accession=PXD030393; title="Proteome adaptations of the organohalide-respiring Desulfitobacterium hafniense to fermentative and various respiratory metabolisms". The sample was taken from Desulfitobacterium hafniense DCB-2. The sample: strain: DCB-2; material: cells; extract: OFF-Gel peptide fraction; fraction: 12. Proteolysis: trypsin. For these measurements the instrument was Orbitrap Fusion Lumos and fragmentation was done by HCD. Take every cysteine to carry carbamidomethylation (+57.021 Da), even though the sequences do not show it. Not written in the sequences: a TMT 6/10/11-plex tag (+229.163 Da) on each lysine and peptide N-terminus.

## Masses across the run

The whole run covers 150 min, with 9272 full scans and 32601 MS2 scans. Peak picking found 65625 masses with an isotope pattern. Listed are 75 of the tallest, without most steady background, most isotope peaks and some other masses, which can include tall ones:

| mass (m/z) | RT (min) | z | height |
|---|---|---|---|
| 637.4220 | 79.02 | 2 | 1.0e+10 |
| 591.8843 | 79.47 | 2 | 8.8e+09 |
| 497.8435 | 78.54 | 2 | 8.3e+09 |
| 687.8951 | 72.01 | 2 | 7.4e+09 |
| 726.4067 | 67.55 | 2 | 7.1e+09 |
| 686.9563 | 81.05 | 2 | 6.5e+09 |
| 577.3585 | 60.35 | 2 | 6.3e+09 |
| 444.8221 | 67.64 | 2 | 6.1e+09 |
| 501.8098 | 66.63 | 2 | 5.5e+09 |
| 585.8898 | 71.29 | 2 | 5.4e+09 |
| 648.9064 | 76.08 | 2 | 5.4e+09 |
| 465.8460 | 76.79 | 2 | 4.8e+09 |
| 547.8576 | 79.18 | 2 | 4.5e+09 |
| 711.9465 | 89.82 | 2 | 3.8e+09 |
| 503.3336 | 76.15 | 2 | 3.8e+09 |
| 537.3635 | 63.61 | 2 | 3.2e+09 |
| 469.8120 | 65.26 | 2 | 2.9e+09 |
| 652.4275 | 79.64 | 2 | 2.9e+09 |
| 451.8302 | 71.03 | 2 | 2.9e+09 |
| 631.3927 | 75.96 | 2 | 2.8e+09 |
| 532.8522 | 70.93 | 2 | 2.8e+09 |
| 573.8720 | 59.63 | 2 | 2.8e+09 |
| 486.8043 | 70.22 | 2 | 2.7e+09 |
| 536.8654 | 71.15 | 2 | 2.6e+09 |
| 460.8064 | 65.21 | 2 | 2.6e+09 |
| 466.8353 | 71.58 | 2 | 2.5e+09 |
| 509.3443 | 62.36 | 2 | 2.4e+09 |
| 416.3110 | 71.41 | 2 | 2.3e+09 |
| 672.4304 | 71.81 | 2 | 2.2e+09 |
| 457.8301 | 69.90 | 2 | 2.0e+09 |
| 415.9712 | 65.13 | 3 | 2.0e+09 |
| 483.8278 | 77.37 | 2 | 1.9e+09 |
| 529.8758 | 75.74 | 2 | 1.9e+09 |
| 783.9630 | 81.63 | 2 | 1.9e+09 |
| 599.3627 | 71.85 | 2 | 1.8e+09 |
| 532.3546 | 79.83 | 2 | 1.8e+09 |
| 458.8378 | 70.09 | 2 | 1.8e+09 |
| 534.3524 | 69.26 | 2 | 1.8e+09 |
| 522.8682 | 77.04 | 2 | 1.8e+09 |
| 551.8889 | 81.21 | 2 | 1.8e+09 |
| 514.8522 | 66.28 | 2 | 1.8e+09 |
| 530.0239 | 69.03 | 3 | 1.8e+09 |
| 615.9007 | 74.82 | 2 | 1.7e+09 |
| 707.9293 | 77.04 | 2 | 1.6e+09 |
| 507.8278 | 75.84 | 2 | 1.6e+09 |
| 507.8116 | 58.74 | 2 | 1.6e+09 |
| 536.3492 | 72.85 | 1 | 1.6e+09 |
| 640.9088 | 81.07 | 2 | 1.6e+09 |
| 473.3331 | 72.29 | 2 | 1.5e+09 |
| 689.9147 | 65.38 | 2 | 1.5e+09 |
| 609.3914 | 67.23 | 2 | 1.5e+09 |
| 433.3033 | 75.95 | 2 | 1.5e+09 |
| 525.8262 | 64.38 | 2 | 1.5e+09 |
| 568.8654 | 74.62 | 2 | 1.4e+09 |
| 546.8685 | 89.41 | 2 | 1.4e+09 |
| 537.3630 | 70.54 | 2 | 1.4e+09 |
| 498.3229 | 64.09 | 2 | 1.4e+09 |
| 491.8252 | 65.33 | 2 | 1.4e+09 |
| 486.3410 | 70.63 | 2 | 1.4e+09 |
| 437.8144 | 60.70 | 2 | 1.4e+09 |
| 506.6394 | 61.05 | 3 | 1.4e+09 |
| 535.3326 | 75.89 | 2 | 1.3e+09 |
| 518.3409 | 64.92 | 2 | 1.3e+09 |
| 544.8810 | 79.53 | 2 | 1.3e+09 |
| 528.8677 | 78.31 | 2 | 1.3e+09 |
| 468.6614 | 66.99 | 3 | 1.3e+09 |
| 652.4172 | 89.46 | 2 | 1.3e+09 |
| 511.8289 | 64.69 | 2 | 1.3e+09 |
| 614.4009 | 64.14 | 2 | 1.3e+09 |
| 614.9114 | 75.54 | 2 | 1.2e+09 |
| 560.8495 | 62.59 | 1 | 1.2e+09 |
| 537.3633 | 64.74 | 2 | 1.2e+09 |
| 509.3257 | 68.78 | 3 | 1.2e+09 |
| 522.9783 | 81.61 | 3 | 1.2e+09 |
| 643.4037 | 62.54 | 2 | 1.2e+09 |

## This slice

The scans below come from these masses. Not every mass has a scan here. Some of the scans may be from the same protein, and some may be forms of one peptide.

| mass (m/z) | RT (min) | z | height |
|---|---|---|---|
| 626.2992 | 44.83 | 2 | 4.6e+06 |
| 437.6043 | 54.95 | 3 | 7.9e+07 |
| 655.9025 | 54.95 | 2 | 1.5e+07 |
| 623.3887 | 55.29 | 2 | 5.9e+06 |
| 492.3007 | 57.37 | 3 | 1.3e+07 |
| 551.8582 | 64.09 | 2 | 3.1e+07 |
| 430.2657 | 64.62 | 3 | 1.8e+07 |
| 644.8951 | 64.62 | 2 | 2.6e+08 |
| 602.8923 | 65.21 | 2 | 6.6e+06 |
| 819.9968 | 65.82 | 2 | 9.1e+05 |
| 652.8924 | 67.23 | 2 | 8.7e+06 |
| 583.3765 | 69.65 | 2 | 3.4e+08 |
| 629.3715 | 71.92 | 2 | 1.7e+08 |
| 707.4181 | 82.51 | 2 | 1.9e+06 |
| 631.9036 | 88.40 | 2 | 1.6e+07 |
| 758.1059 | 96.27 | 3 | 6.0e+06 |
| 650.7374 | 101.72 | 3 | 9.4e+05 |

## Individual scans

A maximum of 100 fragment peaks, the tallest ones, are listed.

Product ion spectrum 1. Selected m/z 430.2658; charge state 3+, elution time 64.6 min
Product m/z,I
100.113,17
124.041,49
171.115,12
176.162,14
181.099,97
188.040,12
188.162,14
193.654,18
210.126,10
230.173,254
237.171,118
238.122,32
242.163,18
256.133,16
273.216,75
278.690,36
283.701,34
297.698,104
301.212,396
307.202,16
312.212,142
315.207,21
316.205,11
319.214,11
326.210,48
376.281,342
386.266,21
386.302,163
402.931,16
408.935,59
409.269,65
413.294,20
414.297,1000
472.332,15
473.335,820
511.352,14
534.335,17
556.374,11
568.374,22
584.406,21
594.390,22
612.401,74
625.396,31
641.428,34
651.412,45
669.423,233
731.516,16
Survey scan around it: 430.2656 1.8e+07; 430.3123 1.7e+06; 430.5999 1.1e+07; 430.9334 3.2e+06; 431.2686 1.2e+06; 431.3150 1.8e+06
Interpretation: AIPTGM(ox)PK
Certainty: confident
Source protein: Cobyrinic acid ac-diamide synthase (Dhaf_2794, B8FX99)
Fragment ions: [(376.281, "y1+"), (473.335, "y2+"), (237.171, "y2++"), (301.212, "b1+"), (414.297, "b2+"), (511.352, "b3+"), (612.401, "b4+"), (669.423, "b5+"), (556.374, "y3-CH4SO+"), (594.390, "b4-H2O+"), (651.412, "b5-H2O+"), (273.216, "a1+"), (386.302, "a2+"), (584.406, "a4+"), (641.428, "a5+"), (408.935, "parent-CH4SO+++"), (238.122, "internal-PTG-H2O"), (256.133, "internal-PTG"), (230.173, "whole tag"), (409.269, "parent-CH4SO+++ iso1")]

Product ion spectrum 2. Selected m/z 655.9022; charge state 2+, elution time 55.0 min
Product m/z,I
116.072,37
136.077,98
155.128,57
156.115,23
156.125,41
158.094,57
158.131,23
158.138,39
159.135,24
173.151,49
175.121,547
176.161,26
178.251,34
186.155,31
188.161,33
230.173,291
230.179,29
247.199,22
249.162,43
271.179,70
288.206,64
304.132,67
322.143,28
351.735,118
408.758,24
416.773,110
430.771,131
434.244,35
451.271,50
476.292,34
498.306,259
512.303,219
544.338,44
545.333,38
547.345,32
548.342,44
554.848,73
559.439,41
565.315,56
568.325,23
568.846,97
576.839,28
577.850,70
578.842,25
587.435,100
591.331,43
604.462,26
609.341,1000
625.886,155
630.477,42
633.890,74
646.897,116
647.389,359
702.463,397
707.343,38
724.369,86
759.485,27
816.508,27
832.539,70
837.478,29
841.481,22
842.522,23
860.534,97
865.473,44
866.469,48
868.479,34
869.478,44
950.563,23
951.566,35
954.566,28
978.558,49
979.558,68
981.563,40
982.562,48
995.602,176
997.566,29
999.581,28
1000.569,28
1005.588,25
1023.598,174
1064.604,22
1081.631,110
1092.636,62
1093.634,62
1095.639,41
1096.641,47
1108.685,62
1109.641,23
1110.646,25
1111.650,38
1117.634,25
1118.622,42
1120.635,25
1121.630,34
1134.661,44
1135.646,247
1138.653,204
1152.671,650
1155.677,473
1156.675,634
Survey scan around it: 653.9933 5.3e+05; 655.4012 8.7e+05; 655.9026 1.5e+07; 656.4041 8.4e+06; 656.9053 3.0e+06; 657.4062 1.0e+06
Interpretation: KDGTYIR
Certainty: confident
Source protein: Large ribosomal subunit protein uL14 (rplN, B8G1X6)
Fragment ions: [(175.121, "y1+"), (288.206, "y2+"), (451.271, "y3+"), (609.341, "y5+"), (724.369, "y6+"), (587.435, "b1+"), (702.463, "b2+"), (759.485, "b3+"), (860.534, "b4+"), (430.771, "b4++"), (1023.598, "b5+"), (512.303, "b5++"), (568.846, "b6++"), (158.094, "y1-NH3+"), (271.179, "y2-NH3+"), (434.244, "y3-NH3+"), (591.331, "y5-H2O+"), (707.343, "y6-NH3+"), (842.522, "b4-H2O+"), (1005.588, "b5-H2O+"), (559.439, "a1+"), (832.539, "a4+"), (995.602, "a5+"), (646.897, "parent-H2O++"), (647.389, "parent-NH3++"), (304.132, "internal-GTY-H2O"), (322.143, "internal-GTY"), (136.077, "imm(Y)"), (230.173, "whole tag")]

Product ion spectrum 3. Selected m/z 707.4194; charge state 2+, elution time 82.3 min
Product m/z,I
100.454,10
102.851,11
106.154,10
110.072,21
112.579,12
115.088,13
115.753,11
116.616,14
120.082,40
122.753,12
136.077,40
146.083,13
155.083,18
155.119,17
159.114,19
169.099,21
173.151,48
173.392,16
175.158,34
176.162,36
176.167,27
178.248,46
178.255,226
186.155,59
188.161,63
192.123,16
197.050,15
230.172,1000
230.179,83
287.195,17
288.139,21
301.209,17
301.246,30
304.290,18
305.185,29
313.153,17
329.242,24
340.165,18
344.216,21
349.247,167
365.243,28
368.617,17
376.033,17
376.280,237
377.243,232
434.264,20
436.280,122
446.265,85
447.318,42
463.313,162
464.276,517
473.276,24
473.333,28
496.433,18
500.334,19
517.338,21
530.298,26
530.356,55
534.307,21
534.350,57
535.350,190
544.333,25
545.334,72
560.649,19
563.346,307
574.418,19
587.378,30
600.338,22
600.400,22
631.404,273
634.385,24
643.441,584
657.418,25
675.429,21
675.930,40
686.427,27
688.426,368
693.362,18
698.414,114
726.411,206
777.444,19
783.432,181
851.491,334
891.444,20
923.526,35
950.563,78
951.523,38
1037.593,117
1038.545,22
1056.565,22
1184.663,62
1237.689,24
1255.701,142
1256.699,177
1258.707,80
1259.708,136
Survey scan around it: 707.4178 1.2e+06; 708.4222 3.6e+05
Interpretation: FSVYGPASK
Certainty: confident
Source protein: Stage 0 sporulation protein A homolog (Dhaf_0410, B8G1V4)
Fragment ions: [(376.280, "y1+"), (463.313, "y2+"), (534.350, "y3+"), (631.404, "y4+"), (688.426, "y5+"), (851.491, "y6+"), (950.563, "y7+"), (1037.593, "y8+"), (377.243, "b1+"), (464.276, "b2+"), (563.346, "b3+"), (726.411, "b4+"), (783.432, "b5+"), (951.523, "b7+"), (446.265, "b2-H2O+"), (545.334, "b3-H2O+"), (349.247, "a1+"), (436.280, "a2+"), (535.350, "a3+"), (923.526, "a7+"), (698.414, "parent-H2O++"), (155.083, "internal-GP"), (169.099, "internal-PA"), (313.153, "internal-GPAS"), (120.082, "imm(F)"), (136.077, "imm(Y)"), (230.172, "whole tag")]

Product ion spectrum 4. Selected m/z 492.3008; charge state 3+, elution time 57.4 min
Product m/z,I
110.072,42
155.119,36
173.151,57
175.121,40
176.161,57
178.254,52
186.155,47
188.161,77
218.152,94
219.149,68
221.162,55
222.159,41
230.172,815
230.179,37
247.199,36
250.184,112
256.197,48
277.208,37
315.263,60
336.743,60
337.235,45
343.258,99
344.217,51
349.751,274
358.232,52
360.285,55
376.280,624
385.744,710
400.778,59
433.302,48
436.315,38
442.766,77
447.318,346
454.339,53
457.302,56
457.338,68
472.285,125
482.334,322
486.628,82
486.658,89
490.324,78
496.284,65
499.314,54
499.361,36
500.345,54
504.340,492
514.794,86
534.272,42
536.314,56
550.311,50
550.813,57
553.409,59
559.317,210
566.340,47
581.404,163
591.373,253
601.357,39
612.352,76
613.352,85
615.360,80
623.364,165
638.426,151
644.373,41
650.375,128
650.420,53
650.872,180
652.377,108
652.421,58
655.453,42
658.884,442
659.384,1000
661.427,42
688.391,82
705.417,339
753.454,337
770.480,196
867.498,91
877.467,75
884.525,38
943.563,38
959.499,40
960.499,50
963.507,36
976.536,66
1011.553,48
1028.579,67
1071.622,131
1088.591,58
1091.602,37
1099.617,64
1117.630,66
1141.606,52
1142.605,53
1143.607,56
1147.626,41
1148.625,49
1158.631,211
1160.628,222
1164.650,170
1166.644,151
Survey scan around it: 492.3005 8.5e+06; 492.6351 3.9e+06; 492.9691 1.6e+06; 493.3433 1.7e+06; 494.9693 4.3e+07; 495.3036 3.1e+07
Interpretation: LRVGDNSGAK
Certainty: confident
Source protein: Large ribosomal subunit protein uL14 (rplN, B8G1X6)
Fragment ions: [(376.280, "y1+"), (447.318, "y2+"), (504.340, "y3+"), (591.373, "y4+"), (705.417, "y5+"), (877.467, "y7+"), (976.536, "y8+"), (343.258, "b1+"), (499.361, "b2+"), (250.184, "b2++"), (655.453, "b4+"), (770.480, "b5+"), (385.744, "b5++"), (884.525, "b6+"), (442.766, "b6++"), (1028.579, "b8+"), (514.794, "b8++"), (1099.617, "b9+"), (550.311, "b9++"), (688.391, "y5-NH3+"), (482.334, "b2-NH3+"), (581.404, "b3-NH3+"), (638.426, "b4-NH3+"), (753.454, "b5-NH3+"), (867.498, "b6-NH3+"), (1011.553, "b8-NH3+"), (315.263, "a1+"), (1071.622, "a9+"), (486.628, "parent-NH3+++"), (230.172, "whole tag"), (550.813, "b9++ iso1")]

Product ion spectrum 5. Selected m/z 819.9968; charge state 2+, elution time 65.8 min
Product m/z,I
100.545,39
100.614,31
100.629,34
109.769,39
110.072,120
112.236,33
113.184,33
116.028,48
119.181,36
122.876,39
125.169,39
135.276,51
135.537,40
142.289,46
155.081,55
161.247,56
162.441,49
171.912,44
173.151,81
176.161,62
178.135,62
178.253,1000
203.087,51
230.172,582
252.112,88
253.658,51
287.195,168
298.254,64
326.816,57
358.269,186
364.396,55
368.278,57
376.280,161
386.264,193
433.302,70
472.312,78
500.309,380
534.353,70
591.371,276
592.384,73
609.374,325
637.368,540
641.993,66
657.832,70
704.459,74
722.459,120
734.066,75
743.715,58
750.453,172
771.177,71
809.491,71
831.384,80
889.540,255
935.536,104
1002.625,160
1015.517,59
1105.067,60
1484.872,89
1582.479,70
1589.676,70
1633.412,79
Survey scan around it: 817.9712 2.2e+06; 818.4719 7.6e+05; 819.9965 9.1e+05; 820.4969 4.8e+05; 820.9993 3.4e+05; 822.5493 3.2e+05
Interpretation: GVNHLAGGLGTGK
Certainty: confident
Source protein: pPIWI-RE three-gene island domain-containing protein (Dhaf_0646, B8FVS5)
Fragment ions: [(376.280, "y1+"), (433.302, "y2+"), (534.353, "y3+"), (591.371, "y4+"), (704.459, "y5+"), (889.540, "y8+"), (1002.625, "y9+"), (287.195, "b1+"), (386.264, "b2+"), (500.309, "b3+"), (637.368, "b4+"), (750.453, "b5+"), (935.536, "b8+"), (358.269, "a2+"), (472.312, "a3+"), (609.374, "a4+"), (722.459, "a5+"), (252.112, "internal-NH"), (110.072, "imm(H)"), (230.172, "whole tag")]

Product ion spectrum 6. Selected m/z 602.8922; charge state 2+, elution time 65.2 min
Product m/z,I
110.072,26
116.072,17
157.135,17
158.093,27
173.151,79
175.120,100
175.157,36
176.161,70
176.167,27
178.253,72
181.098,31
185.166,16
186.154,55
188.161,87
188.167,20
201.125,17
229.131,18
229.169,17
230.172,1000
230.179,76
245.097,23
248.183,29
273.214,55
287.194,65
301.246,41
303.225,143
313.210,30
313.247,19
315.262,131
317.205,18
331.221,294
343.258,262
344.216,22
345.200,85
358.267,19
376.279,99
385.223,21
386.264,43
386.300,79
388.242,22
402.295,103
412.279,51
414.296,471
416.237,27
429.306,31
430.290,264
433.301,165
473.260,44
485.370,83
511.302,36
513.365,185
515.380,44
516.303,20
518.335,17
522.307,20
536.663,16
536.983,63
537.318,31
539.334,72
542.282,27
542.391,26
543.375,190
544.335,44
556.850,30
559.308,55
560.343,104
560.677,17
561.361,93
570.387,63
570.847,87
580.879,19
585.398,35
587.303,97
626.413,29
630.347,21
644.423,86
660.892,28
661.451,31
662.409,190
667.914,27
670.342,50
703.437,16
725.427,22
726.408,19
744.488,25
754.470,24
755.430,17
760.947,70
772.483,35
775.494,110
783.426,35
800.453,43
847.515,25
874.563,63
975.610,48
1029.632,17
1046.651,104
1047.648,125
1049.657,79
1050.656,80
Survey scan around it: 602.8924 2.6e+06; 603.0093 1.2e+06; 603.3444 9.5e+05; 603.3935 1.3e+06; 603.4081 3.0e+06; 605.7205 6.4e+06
Interpretation: TVLTQGK
Certainty: confident
Source protein: ABC transporter related (Dhaf_3134, B8G096)
Fragment ions: [(376.279, "y1+"), (433.301, "y2+"), (561.361, "y3+"), (662.409, "y4+"), (775.494, "y5+"), (874.563, "y6+"), (331.221, "b1+"), (430.290, "b2+"), (543.375, "b3+"), (644.423, "b4+"), (772.483, "b5+"), (358.267, "y1-H2O+"), (544.335, "y3-NH3+"), (412.279, "b2-H2O+"), (626.413, "b4-H2O+"), (754.470, "b5-H2O+"), (303.225, "a1+"), (402.295, "a2+"), (515.380, "a3+"), (744.488, "a5+"), (230.172, "whole tag")]

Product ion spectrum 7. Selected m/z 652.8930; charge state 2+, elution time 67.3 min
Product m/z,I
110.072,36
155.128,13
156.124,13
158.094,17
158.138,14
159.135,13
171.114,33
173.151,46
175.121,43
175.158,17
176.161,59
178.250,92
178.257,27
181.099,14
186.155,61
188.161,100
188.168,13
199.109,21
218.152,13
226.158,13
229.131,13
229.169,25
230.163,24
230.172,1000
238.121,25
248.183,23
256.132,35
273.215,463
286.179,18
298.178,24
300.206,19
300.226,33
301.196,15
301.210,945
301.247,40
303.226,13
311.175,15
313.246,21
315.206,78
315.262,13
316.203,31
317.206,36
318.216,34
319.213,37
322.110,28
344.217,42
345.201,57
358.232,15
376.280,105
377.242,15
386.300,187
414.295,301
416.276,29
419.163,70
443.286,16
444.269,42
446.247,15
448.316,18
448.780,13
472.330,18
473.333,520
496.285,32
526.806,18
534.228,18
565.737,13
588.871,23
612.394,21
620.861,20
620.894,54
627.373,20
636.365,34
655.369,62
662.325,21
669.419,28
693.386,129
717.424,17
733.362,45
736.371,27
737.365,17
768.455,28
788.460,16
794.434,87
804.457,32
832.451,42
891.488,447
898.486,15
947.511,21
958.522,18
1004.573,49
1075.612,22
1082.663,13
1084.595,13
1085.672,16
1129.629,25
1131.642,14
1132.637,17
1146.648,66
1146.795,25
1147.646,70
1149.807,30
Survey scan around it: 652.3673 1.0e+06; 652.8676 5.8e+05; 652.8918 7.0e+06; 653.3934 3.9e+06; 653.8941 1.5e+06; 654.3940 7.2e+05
Against scan 1, the neutral mass is about 16.00 Da heavier. The peaks in common include that scan's b1+, b2+, b4+, b5+, y1+ and y2+.
Interpretation: AIPTGM(diox)PK
Certainty: fairly confident
Source protein: Cobyrinic acid ac-diamide synthase (Dhaf_2794, B8FX99)
Fragment ions: [(376.280, "y1+"), (473.333, "y2+"), (636.365, "y3+"), (693.386, "y4+"), (794.434, "y5+"), (891.488, "y6+"), (446.247, "y6++"), (1004.573, "y7+"), (301.210, "b1+"), (414.295, "b2+"), (612.394, "b4+"), (669.419, "b5+"), (832.451, "b6+"), (273.215, "a1+"), (386.300, "a2+"), (804.457, "a6+"), (171.114, "internal-PT-CO"), (181.099, "internal-PT-H2O"), (199.109, "internal-PT"), (238.121, "internal-PTG-H2O"), (256.132, "internal-PTG"), (322.110, "internal-TGM(diox)"), (419.163, "internal-PTGM(diox)"), (230.172, "whole tag")]

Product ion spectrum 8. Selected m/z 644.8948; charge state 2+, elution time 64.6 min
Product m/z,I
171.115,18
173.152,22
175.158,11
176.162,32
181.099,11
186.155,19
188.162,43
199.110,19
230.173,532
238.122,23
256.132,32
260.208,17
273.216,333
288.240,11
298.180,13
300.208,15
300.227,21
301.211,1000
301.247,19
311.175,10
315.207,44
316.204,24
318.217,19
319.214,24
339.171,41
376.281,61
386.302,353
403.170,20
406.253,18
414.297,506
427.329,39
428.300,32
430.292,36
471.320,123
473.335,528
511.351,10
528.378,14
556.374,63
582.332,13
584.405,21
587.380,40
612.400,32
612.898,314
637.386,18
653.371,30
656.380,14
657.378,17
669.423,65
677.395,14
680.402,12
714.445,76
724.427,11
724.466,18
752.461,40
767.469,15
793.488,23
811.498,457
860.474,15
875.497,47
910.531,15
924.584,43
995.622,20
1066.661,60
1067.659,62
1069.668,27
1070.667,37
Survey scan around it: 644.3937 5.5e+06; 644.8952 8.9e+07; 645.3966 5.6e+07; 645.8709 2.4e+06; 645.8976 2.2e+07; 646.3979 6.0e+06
The same neutral mass as scan 1, at another charge and at about the same time. The peaks in common include scan 1's b1+, b2+, b3+, b4+, b5+, y1+ and y2+.
Interpretation: AIPTGM(ox)PK
Certainty: confident
Source protein: Cobyrinic acid ac-diamide synthase (Dhaf_2794, B8FX99)
Fragment ions: [(376.281, "y1+"), (473.335, "y2+"), (677.395, "y4+"), (875.497, "y6+"), (301.211, "b1+"), (414.297, "b2+"), (511.351, "b3+"), (612.400, "b4+"), (669.423, "b5+"), (556.374, "y3-CH4SO+"), (714.445, "y5-CH4SO+"), (811.498, "y6-CH4SO+"), (924.584, "y7-CH4SO+"), (752.461, "b6-CH4SO+"), (273.216, "a1+"), (386.302, "a2+"), (584.405, "a4+"), (612.898, "parent-CH4SO++"), (171.115, "internal-PT-CO"), (181.099, "internal-PT-H2O"), (199.110, "internal-PT"), (238.122, "internal-PTG-H2O"), (256.132, "internal-PTG"), (403.170, "internal-PTGM(ox)"), (230.173, "whole tag")]

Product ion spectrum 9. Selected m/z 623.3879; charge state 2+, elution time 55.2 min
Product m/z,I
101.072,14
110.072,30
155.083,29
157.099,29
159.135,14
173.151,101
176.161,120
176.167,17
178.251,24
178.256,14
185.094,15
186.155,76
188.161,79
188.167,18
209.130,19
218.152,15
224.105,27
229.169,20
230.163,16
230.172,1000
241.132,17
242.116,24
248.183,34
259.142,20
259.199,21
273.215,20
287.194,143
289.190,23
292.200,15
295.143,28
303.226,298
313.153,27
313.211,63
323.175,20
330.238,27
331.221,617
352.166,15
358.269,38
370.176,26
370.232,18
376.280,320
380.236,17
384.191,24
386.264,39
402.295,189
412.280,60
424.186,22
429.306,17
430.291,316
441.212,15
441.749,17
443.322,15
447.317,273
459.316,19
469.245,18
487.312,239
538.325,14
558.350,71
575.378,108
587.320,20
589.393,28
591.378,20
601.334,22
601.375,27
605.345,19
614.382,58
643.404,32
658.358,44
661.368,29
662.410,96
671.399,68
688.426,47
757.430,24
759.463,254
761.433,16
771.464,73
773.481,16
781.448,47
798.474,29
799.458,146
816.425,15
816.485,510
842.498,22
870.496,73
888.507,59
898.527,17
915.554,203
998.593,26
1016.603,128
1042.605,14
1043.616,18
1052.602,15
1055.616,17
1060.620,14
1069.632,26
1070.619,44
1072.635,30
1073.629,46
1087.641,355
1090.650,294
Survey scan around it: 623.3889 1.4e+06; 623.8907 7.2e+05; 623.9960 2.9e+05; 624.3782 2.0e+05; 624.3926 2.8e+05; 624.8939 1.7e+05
Interpretation: TVGPSQAK
Certainty: confident
Source protein: Enoyl-CoA hydratase/isomerase (Dhaf_4537, B8FWP0)
Fragment ions: [(376.280, "y1+"), (447.317, "y2+"), (575.378, "y3+"), (662.410, "y4+"), (759.463, "y5+"), (380.236, "y5++"), (816.485, "y6+"), (915.554, "y7+"), (331.221, "b1+"), (430.291, "b2+"), (487.312, "b3+"), (671.399, "b5+"), (799.458, "b6+"), (870.496, "b7+"), (358.269, "y1-H2O+"), (429.306, "y2-H2O+"), (558.350, "y3-NH3+"), (798.474, "y6-H2O+"), (898.527, "y7-NH3+"), (412.280, "b2-H2O+"), (781.448, "b6-H2O+"), (303.226, "a1+"), (402.295, "a2+"), (459.316, "a3+"), (643.404, "a5+"), (771.464, "a6+"), (842.498, "a7+"), (614.382, "parent-H2O++"), (155.083, "internal-GP"), (157.099, "internal-VG"), (185.094, "internal-PS"), (224.105, "internal-GPS-H2O"), (242.116, "internal-GPS"), (295.143, "internal-PSQ-H2O"), (313.153, "internal-PSQ"), (370.176, "internal-GPSQ"), (384.191, "internal-PSQA"), (101.072, "imm(Q)"), (230.172, "whole tag")]

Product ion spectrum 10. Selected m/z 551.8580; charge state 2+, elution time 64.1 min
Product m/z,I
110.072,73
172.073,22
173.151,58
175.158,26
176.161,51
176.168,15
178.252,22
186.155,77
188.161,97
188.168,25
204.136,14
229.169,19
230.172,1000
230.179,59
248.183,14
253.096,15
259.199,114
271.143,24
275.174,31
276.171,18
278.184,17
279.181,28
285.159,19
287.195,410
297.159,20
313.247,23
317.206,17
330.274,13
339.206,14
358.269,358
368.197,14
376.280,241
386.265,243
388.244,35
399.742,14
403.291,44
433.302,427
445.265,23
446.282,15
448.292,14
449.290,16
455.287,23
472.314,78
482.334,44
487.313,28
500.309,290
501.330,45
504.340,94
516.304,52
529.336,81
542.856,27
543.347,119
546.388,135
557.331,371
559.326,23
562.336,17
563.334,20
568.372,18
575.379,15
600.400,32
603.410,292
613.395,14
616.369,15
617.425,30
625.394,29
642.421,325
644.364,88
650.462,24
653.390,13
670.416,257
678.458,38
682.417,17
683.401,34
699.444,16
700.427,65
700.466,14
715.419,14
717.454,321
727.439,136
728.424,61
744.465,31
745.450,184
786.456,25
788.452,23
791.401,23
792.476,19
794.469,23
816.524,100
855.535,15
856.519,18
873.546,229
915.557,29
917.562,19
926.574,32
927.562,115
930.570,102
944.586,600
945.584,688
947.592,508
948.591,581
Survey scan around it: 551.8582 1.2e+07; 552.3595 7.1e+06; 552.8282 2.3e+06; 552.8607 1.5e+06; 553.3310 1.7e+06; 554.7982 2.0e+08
Interpretation: GVNGLGK
Certainty: confident
Source protein: ABC transporter related (Dhaf_3134, B8G096)
Fragment ions: [(376.280, "y1+"), (433.302, "y2+"), (546.388, "y3+"), (603.410, "y4+"), (717.454, "y5+"), (816.524, "y6+"), (287.195, "b1+"), (386.265, "b2+"), (500.309, "b3+"), (557.331, "b4+"), (670.416, "b5+"), (727.439, "b6+"), (700.427, "y5-NH3+"), (653.390, "b5-NH3+"), (259.199, "a1+"), (358.269, "a2+"), (472.314, "a3+"), (529.336, "a4+"), (642.421, "a5+"), (699.444, "a6+"), (542.856, "parent-H2O++"), (543.347, "parent-NH3++"), (271.143, "internal-VNG"), (285.159, "internal-NGL"), (230.172, "whole tag")]

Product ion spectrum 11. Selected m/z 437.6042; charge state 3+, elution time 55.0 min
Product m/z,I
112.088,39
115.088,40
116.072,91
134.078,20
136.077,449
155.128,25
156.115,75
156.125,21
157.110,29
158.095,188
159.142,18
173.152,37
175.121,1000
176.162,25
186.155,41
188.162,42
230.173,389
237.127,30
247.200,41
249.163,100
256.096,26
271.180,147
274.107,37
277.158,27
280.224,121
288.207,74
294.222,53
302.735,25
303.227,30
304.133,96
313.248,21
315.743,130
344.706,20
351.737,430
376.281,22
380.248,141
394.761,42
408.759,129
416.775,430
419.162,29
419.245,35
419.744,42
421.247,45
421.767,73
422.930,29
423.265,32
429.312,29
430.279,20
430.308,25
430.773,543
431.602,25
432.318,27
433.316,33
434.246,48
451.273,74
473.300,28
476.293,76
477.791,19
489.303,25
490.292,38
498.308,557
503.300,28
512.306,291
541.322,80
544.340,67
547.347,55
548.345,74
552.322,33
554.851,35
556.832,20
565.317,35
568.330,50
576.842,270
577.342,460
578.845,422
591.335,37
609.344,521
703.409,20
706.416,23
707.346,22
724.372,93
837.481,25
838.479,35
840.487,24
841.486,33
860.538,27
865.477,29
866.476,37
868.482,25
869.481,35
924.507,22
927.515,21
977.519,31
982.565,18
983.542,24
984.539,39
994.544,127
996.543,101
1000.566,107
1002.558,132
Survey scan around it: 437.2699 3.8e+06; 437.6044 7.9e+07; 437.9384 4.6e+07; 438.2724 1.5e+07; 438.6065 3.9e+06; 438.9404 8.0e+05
Same neutral mass as scan 2, in a different charge state and at about the same time. Shared peaks include that scan's b4+, b4++, b5++, y1+, y2+, y3+, y5+ and y6+.
Interpretation: KDGTYIR
Certainty: confident
Source protein: Large ribosomal subunit protein uL14 (rplN, B8G1X6)
Fragment ions: [(175.121, "y1+"), (288.207, "y2+"), (451.273, "y3+"), (552.322, "y4+"), (609.344, "y5+"), (724.372, "y6+"), (294.222, "b1++"), (351.737, "b2++"), (380.248, "b3++"), (860.538, "b4+"), (430.773, "b4++"), (512.306, "b5++"), (157.110, "y1-H2O+"), (158.095, "y1-NH3+"), (271.180, "y2-NH3+"), (434.246, "y3-NH3+"), (591.335, "y5-H2O+"), (707.346, "y6-NH3+"), (421.767, "b4-H2O++"), (503.300, "b5-H2O++"), (431.602, "parent-H2O+++"), (249.163, "internal-YI-CO"), (256.096, "internal-DGT-H2O"), (274.107, "internal-DGT"), (277.158, "internal-YI"), (112.088, "imm(R-NH3)"), (136.077, "imm(Y)"), (230.173, "whole tag")]

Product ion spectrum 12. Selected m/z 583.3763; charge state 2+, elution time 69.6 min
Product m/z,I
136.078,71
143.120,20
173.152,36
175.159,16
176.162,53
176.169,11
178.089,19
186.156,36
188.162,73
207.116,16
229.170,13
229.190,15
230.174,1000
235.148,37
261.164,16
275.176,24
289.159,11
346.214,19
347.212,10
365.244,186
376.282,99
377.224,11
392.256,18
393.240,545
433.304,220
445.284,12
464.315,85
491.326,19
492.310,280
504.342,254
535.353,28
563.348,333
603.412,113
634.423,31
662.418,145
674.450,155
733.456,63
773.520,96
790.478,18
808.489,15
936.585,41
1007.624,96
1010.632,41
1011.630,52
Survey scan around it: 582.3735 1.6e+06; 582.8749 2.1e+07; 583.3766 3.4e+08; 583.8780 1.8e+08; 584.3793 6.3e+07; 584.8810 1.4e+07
Interpretation: YVAVAGK
Certainty: confident
Source protein: Cobyrinic acid ac-diamide synthase (Dhaf_2794, B8FX99)
Fragment ions: [(376.282, "y1+"), (433.304, "y2+"), (504.342, "y3+"), (603.412, "y4+"), (674.450, "y5+"), (773.520, "y6+"), (393.240, "b1+"), (492.310, "b2+"), (563.348, "b3+"), (662.418, "b4+"), (733.456, "b5+"), (790.478, "b6+"), (365.244, "a1+"), (464.315, "a2+"), (535.353, "a3+"), (634.423, "a4+"), (136.078, "imm(Y)"), (230.174, "whole tag")]

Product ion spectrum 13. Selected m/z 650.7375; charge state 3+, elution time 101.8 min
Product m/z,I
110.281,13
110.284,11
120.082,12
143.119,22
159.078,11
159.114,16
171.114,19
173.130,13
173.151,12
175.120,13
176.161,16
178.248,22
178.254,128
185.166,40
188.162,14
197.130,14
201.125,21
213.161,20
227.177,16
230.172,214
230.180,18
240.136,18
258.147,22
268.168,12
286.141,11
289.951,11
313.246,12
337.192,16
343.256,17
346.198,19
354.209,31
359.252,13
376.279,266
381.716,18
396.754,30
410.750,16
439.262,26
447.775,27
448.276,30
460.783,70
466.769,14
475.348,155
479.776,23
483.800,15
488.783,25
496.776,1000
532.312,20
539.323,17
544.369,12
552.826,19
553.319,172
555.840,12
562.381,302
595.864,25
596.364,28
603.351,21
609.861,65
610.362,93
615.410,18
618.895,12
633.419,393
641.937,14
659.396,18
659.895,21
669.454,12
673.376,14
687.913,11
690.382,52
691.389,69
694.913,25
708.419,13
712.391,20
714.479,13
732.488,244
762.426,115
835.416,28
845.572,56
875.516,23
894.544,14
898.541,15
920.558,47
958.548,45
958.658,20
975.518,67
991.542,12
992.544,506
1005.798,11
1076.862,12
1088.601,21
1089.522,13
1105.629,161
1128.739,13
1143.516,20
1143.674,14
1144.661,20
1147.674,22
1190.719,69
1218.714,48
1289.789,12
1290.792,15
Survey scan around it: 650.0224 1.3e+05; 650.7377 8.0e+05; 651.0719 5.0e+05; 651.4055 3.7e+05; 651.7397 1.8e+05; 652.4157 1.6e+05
Interpretation: RYASIGDIIVASVK
Certainty: confident
Source protein: Large ribosomal subunit protein uL14 (rplN, B8G1X6)
Fragment ions: [(376.279, "y1+"), (475.348, "y2+"), (562.381, "y3+"), (633.419, "y4+"), (732.488, "y5+"), (845.572, "y6+"), (958.658, "y7+"), (354.209, "b4++"), (410.750, "b5++"), (439.262, "b6++"), (992.544, "b7+"), (496.776, "b7++"), (1105.629, "b8+"), (553.319, "b8++"), (1218.714, "b9+"), (609.861, "b9++"), (659.396, "b10++"), (694.913, "b11++"), (359.252, "y1-NH3+"), (544.369, "y3-H2O+"), (615.410, "y4-H2O+"), (714.479, "y5-H2O+"), (532.312, "b2-NH3+"), (603.351, "b3-NH3+"), (690.382, "b4-NH3+"), (975.518, "b7-NH3+"), (1088.601, "b8-NH3+"), (1190.719, "a9+"), (143.119, "internal-IG-CO"), (159.078, "internal-AS"), (171.114, "internal-IG"), (173.130, "internal-SI-CO"), (185.166, "internal-IV-CO"), (201.125, "internal-SI"), (213.161, "internal-IV"), (227.177, "internal-II"), (240.136, "internal-SIG-H2O"), (258.147, "internal-SIG"), (286.141, "internal-IGD"), (230.172, "whole tag"), (610.362, "b9++ iso1"), (659.895, "b10++ iso1")]

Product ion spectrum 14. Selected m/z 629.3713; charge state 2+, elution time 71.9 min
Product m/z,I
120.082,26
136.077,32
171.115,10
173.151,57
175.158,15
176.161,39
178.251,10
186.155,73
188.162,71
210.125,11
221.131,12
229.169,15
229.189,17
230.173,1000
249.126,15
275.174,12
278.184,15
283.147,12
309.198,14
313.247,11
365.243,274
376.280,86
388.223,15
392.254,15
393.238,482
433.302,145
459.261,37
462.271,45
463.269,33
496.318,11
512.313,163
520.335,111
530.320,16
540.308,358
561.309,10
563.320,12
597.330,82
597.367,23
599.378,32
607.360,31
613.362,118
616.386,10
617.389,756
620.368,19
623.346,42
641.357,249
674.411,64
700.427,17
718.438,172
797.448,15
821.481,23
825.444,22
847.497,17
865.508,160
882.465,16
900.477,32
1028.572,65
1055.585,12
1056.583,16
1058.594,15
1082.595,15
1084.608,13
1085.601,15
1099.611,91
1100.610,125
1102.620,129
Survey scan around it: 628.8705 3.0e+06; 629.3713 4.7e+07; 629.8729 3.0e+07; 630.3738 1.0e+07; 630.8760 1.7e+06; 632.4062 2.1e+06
Interpretation: YFTPSGK
Certainty: confident
Source protein: 4Fe-4S ferredoxin, iron-sulfur binding (Dhaf_0257, B8G0Q6)
Fragment ions: [(376.280, "y1+"), (433.302, "y2+"), (520.335, "y3+"), (617.389, "y4+"), (309.198, "y4++"), (718.438, "y5+"), (865.508, "y6+"), (393.238, "b1+"), (540.308, "b2+"), (641.357, "b3+"), (825.444, "b5+"), (882.465, "b6+"), (599.378, "y4-H2O+"), (700.427, "y5-H2O+"), (847.497, "y6-H2O+"), (623.346, "b3-H2O+"), (365.243, "a1+"), (512.313, "a2+"), (613.362, "a3+"), (797.448, "a5+"), (620.368, "parent-H2O++"), (221.131, "internal-FT-CO"), (249.126, "internal-FT"), (120.082, "imm(F)"), (136.077, "imm(Y)"), (230.173, "whole tag")]

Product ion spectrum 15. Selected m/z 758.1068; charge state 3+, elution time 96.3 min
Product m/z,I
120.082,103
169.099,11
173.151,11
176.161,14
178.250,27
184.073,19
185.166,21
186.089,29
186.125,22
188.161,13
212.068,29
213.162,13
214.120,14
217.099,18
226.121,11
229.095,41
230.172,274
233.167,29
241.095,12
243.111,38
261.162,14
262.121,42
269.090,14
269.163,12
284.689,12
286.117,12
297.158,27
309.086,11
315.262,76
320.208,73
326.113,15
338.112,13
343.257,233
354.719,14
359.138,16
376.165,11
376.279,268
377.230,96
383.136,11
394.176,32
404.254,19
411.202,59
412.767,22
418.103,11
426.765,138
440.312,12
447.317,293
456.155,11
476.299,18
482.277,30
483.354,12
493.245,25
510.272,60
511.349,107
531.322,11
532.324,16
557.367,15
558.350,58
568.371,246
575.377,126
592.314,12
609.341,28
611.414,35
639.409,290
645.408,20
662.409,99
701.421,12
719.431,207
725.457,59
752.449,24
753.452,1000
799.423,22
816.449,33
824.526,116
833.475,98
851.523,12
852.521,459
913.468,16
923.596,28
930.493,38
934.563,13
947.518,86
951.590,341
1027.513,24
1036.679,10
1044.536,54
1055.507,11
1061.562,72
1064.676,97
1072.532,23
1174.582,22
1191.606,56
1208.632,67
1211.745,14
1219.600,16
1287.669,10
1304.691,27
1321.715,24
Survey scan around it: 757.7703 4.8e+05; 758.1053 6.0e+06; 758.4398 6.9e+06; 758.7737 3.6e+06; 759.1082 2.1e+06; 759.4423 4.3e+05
Interpretation: LPAGANVVIFNNNGSQAK
Certainty: confident
Source protein: Methyl-accepting chemotaxis sensory transducer (Dhaf_1122, B8FZV8)
Fragment ions: [(376.279, "y1+"), (447.317, "y2+"), (575.377, "y3+"), (662.409, "y4+"), (719.431, "y5+"), (833.475, "y6+"), (947.518, "y7+"), (1061.562, "y8+"), (1208.632, "y9+"), (1321.715, "y10+"), (343.257, "b1+"), (440.312, "b2+"), (511.349, "b3+"), (568.371, "b4+"), (639.409, "b5+"), (753.452, "b6+"), (852.521, "b7+"), (951.590, "b8+"), (1064.676, "b9+"), (1211.745, "b10+"), (557.367, "y3-H2O+"), (558.350, "y3-NH3+"), (701.421, "y5-H2O+"), (816.449, "y6-NH3+"), (930.493, "y7-NH3+"), (1044.536, "y8-NH3+"), (1191.606, "y9-NH3+"), (1304.691, "y10-NH3+"), (934.563, "b8-NH3+"), (315.262, "a1+"), (483.354, "a3+"), (611.414, "a5+"), (725.457, "a6+"), (824.526, "a7+"), (923.596, "a8+"), (1036.679, "a9+"), (169.099, "internal-PA"), (185.166, "internal-VI-CO"), (186.089, "internal-AN"), (186.125, "internal-NV-CO"), (213.162, "internal-VI"), (214.120, "internal-NV"), (226.121, "internal-PAG"), (229.095, "internal-NN"), (233.167, "internal-IF-CO"), (243.111, "internal-GAN"), (261.162, "internal-IF"), (262.121, "internal-FN"), (286.117, "internal-NNG"), (297.158, "internal-PAGA"), (376.165, "internal-FNN"), (411.202, "internal-PAGAN"), (510.272, "internal-PAGANV"), (120.082, "imm(F)"), (230.172, "whole tag")]

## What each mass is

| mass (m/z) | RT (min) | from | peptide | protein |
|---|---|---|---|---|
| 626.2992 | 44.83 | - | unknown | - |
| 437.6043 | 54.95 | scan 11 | KDGTYIR | rplN |
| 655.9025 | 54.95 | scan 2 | KDGTYIR | rplN |
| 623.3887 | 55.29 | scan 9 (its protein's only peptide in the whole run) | TVGPSQAK | Enoyl-CoA hydratase/isomerase (B8FWP0) (rests on one peptide) |
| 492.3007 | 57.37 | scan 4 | LRVGDNSGAK | rplN |
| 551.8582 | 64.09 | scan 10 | GVNGLGK | ABC transporter related (B8G096) |
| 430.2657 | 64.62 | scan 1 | AIPTGM(ox)PK | Cobyrinic acid ac-diamide synthase (B8FX99) |
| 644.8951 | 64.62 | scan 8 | AIPTGM(ox)PK | Cobyrinic acid ac-diamide synthase (B8FX99) |
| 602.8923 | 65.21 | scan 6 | TVLTQGK | ABC transporter related (B8G096) |
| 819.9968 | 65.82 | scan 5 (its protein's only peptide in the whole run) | GVNHLAGGLGTGK | pPIWI-RE three-gene island domain-containing protein (B8FVS5) (rests on one peptide) |
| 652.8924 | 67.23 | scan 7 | AIPTGM(diox)PK | Cobyrinic acid ac-diamide synthase (B8FX99) |
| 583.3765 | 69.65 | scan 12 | YVAVAGK | Cobyrinic acid ac-diamide synthase (B8FX99) |
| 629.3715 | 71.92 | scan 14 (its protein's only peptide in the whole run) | YFTPSGK | 4Fe-4S ferredoxin, iron-sulfur binding (B8G0Q6) (rests on one peptide) |
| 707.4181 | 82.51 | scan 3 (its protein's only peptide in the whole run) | FSVYGPASK | Stage 0 sporulation protein A homolog (B8G1V4) (rests on one peptide) |
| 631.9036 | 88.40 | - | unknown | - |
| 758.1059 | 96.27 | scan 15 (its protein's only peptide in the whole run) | LPAGANVVIFNNNGSQAK | Methyl-accepting chemotaxis sensory transducer (B8FZV8) (rests on one peptide) |
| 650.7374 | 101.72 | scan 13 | RYASIGDIIVASVK | rplN |

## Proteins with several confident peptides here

- Scans 1, 7, 8 and 12: 2 peptides of Cobyrinic acid ac-diamide synthase (Dhaf_2794, B8FX99). These scans cover residues 4-10 and 70-77 of its 251 residues.
- Scans 2, 4, 11 and 13: 3 peptides of Large ribosomal subunit protein uL14 (rplN, B8G1X6). These scans cover residues 8-17, 31-44 and 72-78 of its 122 residues.
- Scans 6 and 10: 2 peptides of ABC transporter related (Dhaf_3134, B8G096). These scans cover residues 75-81 and 357-363 of its 518 residues.